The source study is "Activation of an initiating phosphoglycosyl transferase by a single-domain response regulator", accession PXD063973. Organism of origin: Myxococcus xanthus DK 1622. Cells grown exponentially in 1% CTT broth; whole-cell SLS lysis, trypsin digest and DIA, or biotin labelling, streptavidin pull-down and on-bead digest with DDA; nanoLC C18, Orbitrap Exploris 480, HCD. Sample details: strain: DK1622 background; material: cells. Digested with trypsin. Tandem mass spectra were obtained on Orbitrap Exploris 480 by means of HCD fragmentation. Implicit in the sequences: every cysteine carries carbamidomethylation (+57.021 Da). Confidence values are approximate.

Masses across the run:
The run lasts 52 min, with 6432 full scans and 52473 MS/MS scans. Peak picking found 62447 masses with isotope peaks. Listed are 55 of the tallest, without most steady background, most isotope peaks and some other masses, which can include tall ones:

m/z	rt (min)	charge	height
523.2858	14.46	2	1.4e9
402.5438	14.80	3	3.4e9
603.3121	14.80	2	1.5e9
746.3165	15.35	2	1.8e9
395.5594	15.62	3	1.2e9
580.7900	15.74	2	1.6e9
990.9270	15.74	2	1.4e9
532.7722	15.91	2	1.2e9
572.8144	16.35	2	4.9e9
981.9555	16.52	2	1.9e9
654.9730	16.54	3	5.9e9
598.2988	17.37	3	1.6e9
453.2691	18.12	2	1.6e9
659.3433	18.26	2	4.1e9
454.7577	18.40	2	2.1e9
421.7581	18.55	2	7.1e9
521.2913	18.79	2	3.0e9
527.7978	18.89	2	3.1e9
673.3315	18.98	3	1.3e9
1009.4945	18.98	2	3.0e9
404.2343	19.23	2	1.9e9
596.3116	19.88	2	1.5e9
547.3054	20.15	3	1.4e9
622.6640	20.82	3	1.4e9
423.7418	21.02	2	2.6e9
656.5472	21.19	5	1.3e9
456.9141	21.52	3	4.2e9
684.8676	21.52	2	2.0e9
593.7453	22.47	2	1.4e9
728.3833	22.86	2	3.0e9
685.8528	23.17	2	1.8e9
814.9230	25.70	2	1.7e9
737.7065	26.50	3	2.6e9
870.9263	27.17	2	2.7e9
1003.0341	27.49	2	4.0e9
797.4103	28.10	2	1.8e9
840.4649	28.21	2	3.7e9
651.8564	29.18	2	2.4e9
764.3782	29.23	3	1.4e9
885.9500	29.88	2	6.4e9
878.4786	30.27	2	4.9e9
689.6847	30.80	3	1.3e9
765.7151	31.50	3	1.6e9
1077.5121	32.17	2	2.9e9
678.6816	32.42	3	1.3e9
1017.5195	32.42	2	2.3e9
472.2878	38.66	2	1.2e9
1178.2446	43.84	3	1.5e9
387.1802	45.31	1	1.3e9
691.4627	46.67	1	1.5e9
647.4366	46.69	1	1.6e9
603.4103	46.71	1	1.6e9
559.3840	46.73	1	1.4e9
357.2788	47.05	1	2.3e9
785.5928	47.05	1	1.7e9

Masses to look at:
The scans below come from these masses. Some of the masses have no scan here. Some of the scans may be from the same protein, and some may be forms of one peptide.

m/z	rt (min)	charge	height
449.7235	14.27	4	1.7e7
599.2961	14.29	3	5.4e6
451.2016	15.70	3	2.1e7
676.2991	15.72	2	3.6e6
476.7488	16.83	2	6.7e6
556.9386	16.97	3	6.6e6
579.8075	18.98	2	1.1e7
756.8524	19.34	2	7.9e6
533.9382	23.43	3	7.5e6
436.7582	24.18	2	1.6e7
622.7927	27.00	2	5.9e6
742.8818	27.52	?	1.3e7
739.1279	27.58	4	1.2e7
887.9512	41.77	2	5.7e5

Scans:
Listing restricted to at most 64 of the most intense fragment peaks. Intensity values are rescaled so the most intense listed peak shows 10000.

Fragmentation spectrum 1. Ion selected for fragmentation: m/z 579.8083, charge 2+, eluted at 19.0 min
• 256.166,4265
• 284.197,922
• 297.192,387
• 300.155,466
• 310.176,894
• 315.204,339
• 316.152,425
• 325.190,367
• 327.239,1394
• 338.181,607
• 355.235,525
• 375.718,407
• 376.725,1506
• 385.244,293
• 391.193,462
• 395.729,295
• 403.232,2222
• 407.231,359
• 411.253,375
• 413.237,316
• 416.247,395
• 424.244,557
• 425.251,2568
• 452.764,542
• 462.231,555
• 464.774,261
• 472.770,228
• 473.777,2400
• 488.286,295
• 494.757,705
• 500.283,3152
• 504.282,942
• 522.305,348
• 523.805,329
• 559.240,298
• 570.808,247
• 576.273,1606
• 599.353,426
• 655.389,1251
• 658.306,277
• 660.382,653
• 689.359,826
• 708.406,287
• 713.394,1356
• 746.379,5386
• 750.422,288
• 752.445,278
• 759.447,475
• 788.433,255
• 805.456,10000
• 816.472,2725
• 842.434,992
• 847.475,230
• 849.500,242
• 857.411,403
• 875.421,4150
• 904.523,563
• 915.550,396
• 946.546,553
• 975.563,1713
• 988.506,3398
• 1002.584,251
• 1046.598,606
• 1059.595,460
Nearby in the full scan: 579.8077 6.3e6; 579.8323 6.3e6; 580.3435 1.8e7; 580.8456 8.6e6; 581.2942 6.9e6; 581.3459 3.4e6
Proposed sequence: AVLEGLNASER
Est. probability: 0.99
Ions assigned: [(391.19, "y3"), (462.23, "y4"), (576.27, "y5"), (689.36, "y6"), (746.38, "y7"), (875.42, "y8"), (988.51, "y9"), (494.76, "y9++"), (284.20, "b3"), (413.24, "b4"), (857.41, "y8-H2O"), (750.42, "b8-H2O"), (385.24, "a4"), (570.81, "precursor-H2O++"), (300.16, "internal LEG")]
Probably mixed in: IAAVPEIYKR/2 at m/z 580.35, with b3 256.17, b4 355.24, y5 708.41, y6 805.46, y7 904.52, y8 975.56, y9 1046.60

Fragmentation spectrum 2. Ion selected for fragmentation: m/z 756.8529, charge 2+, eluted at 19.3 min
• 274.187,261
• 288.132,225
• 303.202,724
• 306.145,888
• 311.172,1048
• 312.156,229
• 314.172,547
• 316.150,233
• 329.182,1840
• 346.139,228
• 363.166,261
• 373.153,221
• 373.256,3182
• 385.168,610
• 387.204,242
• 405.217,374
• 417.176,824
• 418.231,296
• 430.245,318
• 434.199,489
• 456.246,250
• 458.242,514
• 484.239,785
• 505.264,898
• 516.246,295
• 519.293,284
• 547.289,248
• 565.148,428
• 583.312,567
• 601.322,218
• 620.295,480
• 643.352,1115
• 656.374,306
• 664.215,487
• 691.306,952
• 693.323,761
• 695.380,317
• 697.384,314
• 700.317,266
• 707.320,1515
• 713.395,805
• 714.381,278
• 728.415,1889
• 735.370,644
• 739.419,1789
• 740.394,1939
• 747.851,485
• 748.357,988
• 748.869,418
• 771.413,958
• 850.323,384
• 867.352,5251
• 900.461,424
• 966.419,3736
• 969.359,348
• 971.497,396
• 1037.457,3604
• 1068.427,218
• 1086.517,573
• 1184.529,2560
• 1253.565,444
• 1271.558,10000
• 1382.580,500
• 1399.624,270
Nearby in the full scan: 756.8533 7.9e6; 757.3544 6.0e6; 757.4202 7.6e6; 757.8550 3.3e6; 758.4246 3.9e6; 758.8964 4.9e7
Proposed sequence: IQSFAVCSDSDVGK
Est. probability: 0.99
Ions assigned: [(303.20, "y3"), (418.23, "y4"), (505.26, "y5"), (620.30, "y6"), (707.32, "y7"), (867.35, "y8"), (966.42, "y9"), (1037.46, "y10"), (1184.53, "y11"), (1271.56, "y12"), (1399.62, "y13"), (700.32, "y13++"), (329.18, "b3"), (547.29, "b5"), (850.32, "y8-NH3"), (1253.57, "y12-H2O"), (1382.58, "y13-NH3"), (691.31, "y13-H2O++"), (311.17, "b3-H2O"), (312.16, "b3-NH3"), (458.24, "b4-H2O"), (519.29, "a5"), (747.85, "precursor-H2O++"), (306.15, "internal SFA"), (363.17, "internal QSF"), (405.22, "internal SFAV")]
Probably mixed in: LEALDAEGAPGGSVAR/2 at m/z 756.89, with b3 314.17, y7 643.35, y9 771.41, y10 900.46, y11 971.50, y12 1086.52

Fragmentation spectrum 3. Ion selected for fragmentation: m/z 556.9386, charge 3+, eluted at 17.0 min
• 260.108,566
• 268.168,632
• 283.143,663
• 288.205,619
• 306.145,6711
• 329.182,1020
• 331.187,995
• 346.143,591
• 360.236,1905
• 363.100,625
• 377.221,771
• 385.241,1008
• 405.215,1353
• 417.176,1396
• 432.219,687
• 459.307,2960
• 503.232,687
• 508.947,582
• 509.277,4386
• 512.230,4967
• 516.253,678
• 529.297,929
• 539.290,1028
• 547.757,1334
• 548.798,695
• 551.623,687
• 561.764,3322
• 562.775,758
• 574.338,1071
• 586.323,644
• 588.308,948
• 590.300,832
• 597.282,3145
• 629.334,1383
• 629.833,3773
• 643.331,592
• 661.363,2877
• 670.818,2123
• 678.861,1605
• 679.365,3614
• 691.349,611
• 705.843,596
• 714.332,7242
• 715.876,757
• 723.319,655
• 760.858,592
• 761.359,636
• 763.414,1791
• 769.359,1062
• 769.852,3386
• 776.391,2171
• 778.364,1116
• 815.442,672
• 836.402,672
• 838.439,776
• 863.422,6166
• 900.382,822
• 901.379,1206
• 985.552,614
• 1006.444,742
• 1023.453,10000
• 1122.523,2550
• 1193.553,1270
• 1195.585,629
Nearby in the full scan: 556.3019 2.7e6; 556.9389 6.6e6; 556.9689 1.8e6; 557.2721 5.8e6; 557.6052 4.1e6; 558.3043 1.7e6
Against scan 2, this peptide measures about 156.10 Da heavier. Shared peaks include that scan's b3. Shifted by that mass: that scan's y3 to 459.31 (y4 here), y5 to 661.36 (y6 here), y6 to 776.39 (y7 here), y7 to 863.42 (y8 here), y8 to 1023.45 (y9 here).
Proposed sequence: IQSFAVCSDSDVGKR
Est. probability: 0.99
Ions assigned: [(360.24, "y3"), (459.31, "y4"), (661.36, "y6"), (331.19, "y6++"), (776.39, "y7"), (863.42, "y8"), (432.22, "y8++"), (1023.45, "y9"), (512.23, "y9++"), (1122.52, "y10"), (561.76, "y10++"), (1193.55, "y11"), (597.28, "y11++"), (670.82, "y12++"), (714.33, "y13++"), (778.36, "y14++"), (329.18, "b3"), (769.36, "y14-H2O++"), (769.85, "y14-NH3++"), (629.33, "b6-NH3"), (260.11, "internal VC"), (306.15, "internal SFA"), (363.10, "internal CSD"), (405.22, "internal SFAV")]

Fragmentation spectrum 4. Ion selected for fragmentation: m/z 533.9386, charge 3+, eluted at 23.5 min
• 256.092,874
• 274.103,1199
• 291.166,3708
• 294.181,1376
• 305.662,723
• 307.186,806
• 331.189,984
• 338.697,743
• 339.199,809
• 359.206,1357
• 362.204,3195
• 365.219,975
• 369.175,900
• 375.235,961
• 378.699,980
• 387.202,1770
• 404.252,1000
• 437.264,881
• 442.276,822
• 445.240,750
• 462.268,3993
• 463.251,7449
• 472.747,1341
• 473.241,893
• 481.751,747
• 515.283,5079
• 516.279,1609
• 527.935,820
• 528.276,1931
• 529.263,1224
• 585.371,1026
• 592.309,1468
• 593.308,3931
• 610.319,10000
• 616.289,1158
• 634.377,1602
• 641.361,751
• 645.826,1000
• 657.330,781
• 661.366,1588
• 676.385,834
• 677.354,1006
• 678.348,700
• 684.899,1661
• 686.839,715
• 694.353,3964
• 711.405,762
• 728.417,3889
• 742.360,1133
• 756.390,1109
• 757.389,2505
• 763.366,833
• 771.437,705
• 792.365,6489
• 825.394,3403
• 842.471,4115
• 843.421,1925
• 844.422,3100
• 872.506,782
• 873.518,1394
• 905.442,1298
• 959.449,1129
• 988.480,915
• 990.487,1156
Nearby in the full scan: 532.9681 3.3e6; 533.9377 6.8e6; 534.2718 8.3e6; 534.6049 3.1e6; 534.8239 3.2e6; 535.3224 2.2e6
Proposed sequence: VQKGDIDSFFTASGK
Est. probability: 0.99
Ions assigned: [(291.17, "y3"), (362.20, "y4"), (463.25, "y5"), (610.32, "y6"), (305.66, "y6++"), (757.39, "y7"), (844.42, "y8"), (959.45, "y9"), (686.84, "y13++"), (528.28, "b5"), (641.36, "b6"), (756.39, "b7"), (378.70, "b7++"), (843.42, "b8"), (990.49, "b9"), (445.24, "y5-H2O"), (592.31, "y6-H2O"), (742.36, "y14-NH3++"), (339.20, "b3-NH3"), (527.94, "precursor-H2O+++")]

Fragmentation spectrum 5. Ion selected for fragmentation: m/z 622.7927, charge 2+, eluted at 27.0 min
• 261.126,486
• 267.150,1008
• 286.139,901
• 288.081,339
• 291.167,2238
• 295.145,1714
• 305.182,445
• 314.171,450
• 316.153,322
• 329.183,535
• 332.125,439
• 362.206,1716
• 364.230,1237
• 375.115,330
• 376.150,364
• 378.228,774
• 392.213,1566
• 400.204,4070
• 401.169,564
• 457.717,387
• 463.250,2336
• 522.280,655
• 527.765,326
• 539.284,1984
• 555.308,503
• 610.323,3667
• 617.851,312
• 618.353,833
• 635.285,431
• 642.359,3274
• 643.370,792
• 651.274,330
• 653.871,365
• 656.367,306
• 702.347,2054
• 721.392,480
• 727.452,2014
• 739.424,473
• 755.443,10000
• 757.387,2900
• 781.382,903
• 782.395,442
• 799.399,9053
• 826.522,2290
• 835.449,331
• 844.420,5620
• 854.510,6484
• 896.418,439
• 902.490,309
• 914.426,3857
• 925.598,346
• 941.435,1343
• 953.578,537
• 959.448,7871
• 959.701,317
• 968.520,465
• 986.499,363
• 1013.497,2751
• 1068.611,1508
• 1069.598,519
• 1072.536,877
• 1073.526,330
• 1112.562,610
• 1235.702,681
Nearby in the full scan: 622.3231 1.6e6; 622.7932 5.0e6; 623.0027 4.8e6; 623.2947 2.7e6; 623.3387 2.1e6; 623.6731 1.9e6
Compared with scan 4, the neutral mass is about 355.22 Da lighter. The peaks in common include scan 4's y3, y4, y5, y6, y7, y8 and y9. Moved by the same mass: that scan's b6 to 286.14 (b3 here), b7 to 401.17 (b4 here).
Proposed sequence: GDIDSFFTASGK
Est. probability: 0.99
Ions assigned: [(291.17, "y3"), (362.21, "y4"), (463.25, "y5"), (610.32, "y6"), (757.39, "y7"), (844.42, "y8"), (959.45, "y9"), (1072.54, "y10"), (286.14, "b3"), (401.17, "b4"), (941.44, "y9-H2O"), (527.77, "y10-H2O++"), (316.15, "internal IDS")]
Probably mixed in: VREVTGLVVDPYFSGTK/3 at m/z 623.00, with y3 305.18, y4 392.21, y5 539.28, b6 642.36, y6 702.35, b7 755.44, y7 799.40, b8 854.51, y8 914.43, b9 953.58, y9 1013.50, b10 1068.61, y10 1112.56

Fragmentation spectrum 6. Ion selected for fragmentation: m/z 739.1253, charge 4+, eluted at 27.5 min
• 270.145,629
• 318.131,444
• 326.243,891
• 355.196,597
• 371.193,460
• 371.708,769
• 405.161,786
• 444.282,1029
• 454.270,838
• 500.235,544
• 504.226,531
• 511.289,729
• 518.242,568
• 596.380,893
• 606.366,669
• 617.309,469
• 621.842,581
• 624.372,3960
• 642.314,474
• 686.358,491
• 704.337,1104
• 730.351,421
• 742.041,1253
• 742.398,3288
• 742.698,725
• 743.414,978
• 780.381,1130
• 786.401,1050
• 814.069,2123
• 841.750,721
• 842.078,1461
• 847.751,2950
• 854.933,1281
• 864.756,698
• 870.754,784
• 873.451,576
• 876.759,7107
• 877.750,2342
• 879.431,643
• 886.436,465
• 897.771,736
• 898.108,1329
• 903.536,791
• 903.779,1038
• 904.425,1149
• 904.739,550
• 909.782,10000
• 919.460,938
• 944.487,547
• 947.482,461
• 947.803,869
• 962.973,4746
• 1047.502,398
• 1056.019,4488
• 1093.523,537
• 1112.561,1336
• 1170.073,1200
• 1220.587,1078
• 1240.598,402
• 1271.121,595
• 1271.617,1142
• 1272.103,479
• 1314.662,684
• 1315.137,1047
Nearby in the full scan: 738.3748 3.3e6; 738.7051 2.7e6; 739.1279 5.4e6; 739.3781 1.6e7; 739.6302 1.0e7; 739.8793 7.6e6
Proposed sequence: IIVSTTDLWSEHAEEALRDQNTPVTK
Est. probability: 0.99
Ions assigned: [(444.28, "y4"), (621.84, "y11++"), (686.36, "y12++"), (786.40, "y14++"), (854.93, "y15++"), (919.46, "y16++"), (962.97, "y17++"), (642.31, "y17+++"), (1056.02, "y18++"), (704.34, "y18+++"), (1112.56, "y19++"), (742.04, "y19+++"), (1170.07, "y20++"), (780.38, "y20+++"), (1220.59, "y21++"), (814.07, "y21+++"), (1271.12, "y22++"), (847.75, "y22+++"), (876.76, "y23+++"), (909.78, "y24+++"), (947.48, "y25+++"), (326.24, "b3"), (1047.50, "y18-NH3++"), (318.13, "internal TTD"), (405.16, "internal STTD"), (1271.62, "y22++ M+1")]

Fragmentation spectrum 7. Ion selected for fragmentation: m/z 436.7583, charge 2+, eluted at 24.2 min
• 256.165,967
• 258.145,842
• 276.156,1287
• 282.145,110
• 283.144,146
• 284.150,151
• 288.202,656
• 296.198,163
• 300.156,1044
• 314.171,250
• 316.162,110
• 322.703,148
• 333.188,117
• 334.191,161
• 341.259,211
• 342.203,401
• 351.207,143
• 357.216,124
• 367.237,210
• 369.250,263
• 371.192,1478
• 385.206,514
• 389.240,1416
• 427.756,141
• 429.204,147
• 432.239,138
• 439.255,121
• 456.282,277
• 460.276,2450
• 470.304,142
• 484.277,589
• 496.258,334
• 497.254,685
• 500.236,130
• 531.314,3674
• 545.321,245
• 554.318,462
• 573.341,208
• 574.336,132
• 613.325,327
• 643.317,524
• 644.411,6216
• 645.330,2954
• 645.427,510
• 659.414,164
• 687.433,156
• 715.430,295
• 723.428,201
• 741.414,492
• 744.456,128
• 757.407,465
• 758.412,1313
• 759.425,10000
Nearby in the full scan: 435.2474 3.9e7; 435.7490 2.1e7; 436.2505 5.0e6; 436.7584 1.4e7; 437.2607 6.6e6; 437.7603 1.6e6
Proposed sequence: IDLAALEK
Est. probability: 0.99
Ions assigned: [(276.16, "y2"), (389.24, "y3"), (460.28, "y4"), (531.31, "y5"), (322.70, "y6++"), (759.43, "y7"), (342.20, "b3"), (484.28, "b5"), (258.15, "y2-H2O"), (741.41, "y7-H2O"), (456.28, "a5"), (427.76, "precursor-H2O++"), (256.17, "internal LAA"), (300.16, "internal DLA"), (314.17, "internal ALE"), (369.25, "internal LAAL"), (371.19, "internal DLAA"), (385.21, "internal AALE")]

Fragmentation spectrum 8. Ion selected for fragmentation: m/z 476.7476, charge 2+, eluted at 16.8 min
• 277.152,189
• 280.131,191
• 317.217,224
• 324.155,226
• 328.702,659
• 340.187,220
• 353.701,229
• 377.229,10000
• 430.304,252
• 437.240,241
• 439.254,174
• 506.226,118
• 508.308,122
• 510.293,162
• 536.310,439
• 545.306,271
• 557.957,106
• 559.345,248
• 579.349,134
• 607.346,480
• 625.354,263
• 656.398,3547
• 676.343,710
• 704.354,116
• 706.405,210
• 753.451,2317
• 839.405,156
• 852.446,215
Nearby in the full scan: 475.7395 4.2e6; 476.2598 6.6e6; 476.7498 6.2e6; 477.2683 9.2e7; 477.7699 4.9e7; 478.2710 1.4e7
Proposed sequence: LYMTATPR
Est. probability: 0.90
Ions assigned: [(545.31, "y5"), (676.34, "y6"), (839.41, "y7"), (277.15, "b2")]

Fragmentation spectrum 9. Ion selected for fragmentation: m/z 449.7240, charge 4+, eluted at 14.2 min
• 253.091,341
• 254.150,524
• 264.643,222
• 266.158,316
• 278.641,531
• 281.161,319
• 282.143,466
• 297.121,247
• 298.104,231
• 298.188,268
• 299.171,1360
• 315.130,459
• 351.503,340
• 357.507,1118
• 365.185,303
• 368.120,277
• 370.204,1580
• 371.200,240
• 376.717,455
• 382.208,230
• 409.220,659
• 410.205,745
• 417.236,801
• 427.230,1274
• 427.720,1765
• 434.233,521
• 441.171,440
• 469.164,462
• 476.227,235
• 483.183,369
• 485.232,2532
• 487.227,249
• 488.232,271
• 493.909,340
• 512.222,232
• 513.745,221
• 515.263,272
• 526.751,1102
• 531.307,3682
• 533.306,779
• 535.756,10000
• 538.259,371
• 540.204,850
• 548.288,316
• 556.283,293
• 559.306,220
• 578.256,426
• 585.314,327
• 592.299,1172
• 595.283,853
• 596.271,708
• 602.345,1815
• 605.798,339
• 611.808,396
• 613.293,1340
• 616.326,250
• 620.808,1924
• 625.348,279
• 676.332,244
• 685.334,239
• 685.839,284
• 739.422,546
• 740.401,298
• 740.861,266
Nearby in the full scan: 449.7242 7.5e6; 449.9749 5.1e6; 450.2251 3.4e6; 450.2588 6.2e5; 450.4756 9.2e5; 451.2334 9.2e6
Proposed sequence: QGLQEGITDDHAPMKR
Est. probability: 0.99
Ions assigned: [(531.31, "y4"), (266.16, "y4++"), (602.35, "y5"), (370.20, "y6++"), (427.72, "y7++"), (485.23, "y8++"), (535.76, "y9++"), (357.51, "y9+++"), (592.30, "y10++"), (620.81, "y11++"), (685.33, "y12++"), (299.17, "b3"), (427.23, "b4"), (613.29, "b6"), (585.31, "y5-NH3"), (476.23, "y8-H2O++"), (526.75, "y9-H2O++"), (611.81, "y11-H2O++"), (676.33, "y12-H2O++"), (281.16, "b3-H2O"), (282.14, "b3-NH3"), (409.22, "b4-H2O"), (410.21, "b4-NH3"), (538.26, "b5-H2O"), (595.28, "b6-H2O"), (596.27, "b6-NH3"), (253.09, "internal DH"), (297.12, "internal QEG-H2O"), (315.13, "internal QEG"), (368.12, "internal DDH"), (685.84, "y12++ M+1")]

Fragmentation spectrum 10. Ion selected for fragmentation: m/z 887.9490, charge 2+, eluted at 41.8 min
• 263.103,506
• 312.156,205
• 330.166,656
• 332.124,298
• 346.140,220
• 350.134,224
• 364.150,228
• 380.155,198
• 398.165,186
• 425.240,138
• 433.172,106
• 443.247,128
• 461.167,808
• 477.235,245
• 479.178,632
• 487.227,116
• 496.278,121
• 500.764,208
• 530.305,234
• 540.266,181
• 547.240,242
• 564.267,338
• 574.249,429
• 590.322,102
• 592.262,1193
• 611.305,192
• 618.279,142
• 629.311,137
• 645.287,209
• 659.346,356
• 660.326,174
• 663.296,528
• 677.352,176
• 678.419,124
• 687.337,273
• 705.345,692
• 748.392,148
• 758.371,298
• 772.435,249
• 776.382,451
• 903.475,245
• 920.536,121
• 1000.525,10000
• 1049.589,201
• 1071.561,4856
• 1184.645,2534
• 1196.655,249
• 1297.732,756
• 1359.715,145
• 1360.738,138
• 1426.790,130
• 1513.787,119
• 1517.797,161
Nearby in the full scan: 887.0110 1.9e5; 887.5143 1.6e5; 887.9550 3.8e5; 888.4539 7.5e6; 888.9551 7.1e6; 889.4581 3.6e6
Proposed sequence: EQGTYFEELTVAFLK
Est. probability: 0.90
Ions assigned: [(678.42, "y6"), (920.54, "y8"), (1049.59, "y9"), (1196.66, "y10"), (1359.72, "y11"), (1517.80, "y13"), (590.32, "y10-NH3++"), (398.17, "b4-H2O")]
Probably mixed in: DFSELLAPMLEAQGVR/2 at m/z 888.45, with b2 263.10, b3 350.13, b4 479.18, y5 530.31, b5 592.26, y6 659.35, b6 705.35, y7 772.44, b7 776.38, y8 903.48, y9 1000.53, y10 1071.56, y11 1184.65, y12 1297.73

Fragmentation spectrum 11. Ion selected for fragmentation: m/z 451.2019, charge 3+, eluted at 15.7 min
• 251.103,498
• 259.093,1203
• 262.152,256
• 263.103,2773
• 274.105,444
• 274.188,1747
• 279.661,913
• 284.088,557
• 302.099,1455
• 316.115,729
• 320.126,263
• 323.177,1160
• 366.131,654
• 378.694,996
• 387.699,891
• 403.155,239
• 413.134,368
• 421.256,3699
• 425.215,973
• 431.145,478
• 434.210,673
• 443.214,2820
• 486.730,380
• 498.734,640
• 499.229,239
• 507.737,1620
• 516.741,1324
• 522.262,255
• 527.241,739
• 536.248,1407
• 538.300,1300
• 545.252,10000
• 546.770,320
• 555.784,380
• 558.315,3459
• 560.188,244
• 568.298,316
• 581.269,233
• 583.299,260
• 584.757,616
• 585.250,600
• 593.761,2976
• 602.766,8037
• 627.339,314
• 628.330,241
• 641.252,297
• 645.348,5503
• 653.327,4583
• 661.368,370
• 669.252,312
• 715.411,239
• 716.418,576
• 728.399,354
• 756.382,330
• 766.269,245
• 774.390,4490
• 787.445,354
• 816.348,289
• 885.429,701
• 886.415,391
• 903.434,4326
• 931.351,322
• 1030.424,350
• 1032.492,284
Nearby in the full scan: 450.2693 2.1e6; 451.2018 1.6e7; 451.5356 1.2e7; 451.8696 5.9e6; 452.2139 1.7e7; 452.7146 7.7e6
Proposed sequence: FDGEEESHFVR
Est. probability: 0.99
Ions assigned: [(274.19, "y2"), (421.26, "y3"), (558.32, "y4"), (279.66, "y4++"), (645.35, "y5"), (323.18, "y5++"), (774.39, "y6"), (387.70, "y6++"), (903.43, "y7"), (516.74, "y8++"), (545.25, "y9++"), (602.77, "y10++"), (263.10, "b2"), (320.13, "b3"), (931.35, "b8"), (627.34, "y5-H2O"), (756.38, "y6-H2O"), (378.69, "y6-H2O++"), (885.43, "y7-H2O"), (886.42, "y7-NH3"), (443.21, "y7-H2O++"), (507.74, "y8-H2O++"), (536.25, "y9-H2O++"), (593.76, "y10-H2O++"), (259.09, "internal EE"), (284.09, "internal DGE-H2O"), (302.10, "internal DGE"), (316.12, "internal GEE"), (431.15, "internal DGEE")]

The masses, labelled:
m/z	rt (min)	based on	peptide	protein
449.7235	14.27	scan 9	QGLQEGITDDHAPMKR	Restriction/modification enzyme (Q1DBB9)
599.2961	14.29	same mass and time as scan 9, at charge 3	QGLQEGITDDHAPMKR	Restriction/modification enzyme (Q1DBB9)
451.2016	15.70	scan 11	FDGEEESHFVR	Restriction/modification enzyme (Q1DBB9)
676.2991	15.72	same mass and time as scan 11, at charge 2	FDGEEESHFVR	Restriction/modification enzyme (Q1DBB9)
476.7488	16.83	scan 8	LYMTATPR	Restriction/modification enzyme (Q1DBB9)
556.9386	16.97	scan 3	IQSFAVCSDSDVGKR	Restriction/modification enzyme (Q1DBB9)
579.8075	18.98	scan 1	AVLEGLNASER	Restriction/modification enzyme (Q1DBB9)
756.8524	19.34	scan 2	IQSFAVCSDSDVGK	Restriction/modification enzyme (Q1DBB9)
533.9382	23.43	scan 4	VQKGDIDSFFTASGK	Restriction/modification enzyme (Q1DBB9)
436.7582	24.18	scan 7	IDLAALEK	Restriction/modification enzyme (Q1DBB9)
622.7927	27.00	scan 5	GDIDSFFTASGK	Restriction/modification enzyme (Q1DBB9)
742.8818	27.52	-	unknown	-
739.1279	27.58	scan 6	IIVSTTDLWSEHAEEALRDQNTPVTK	Restriction/modification enzyme (Q1DBB9)
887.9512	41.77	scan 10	EQGTYFEELTVAFLK	Restriction/modification enzyme (Q1DBB9)

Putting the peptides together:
- Scans 1, 2, 3, 4, 5, 6, 7, 8, 9, 10 and 11: 11 peptides of Restriction/modification enzyme (MXAN_1808, Q1DBB9). These scans cover residues 20-34, 90-104, 111-144, 176-186, 240-254, 334-344, 357-364 and 456-471 of its 1656 residues.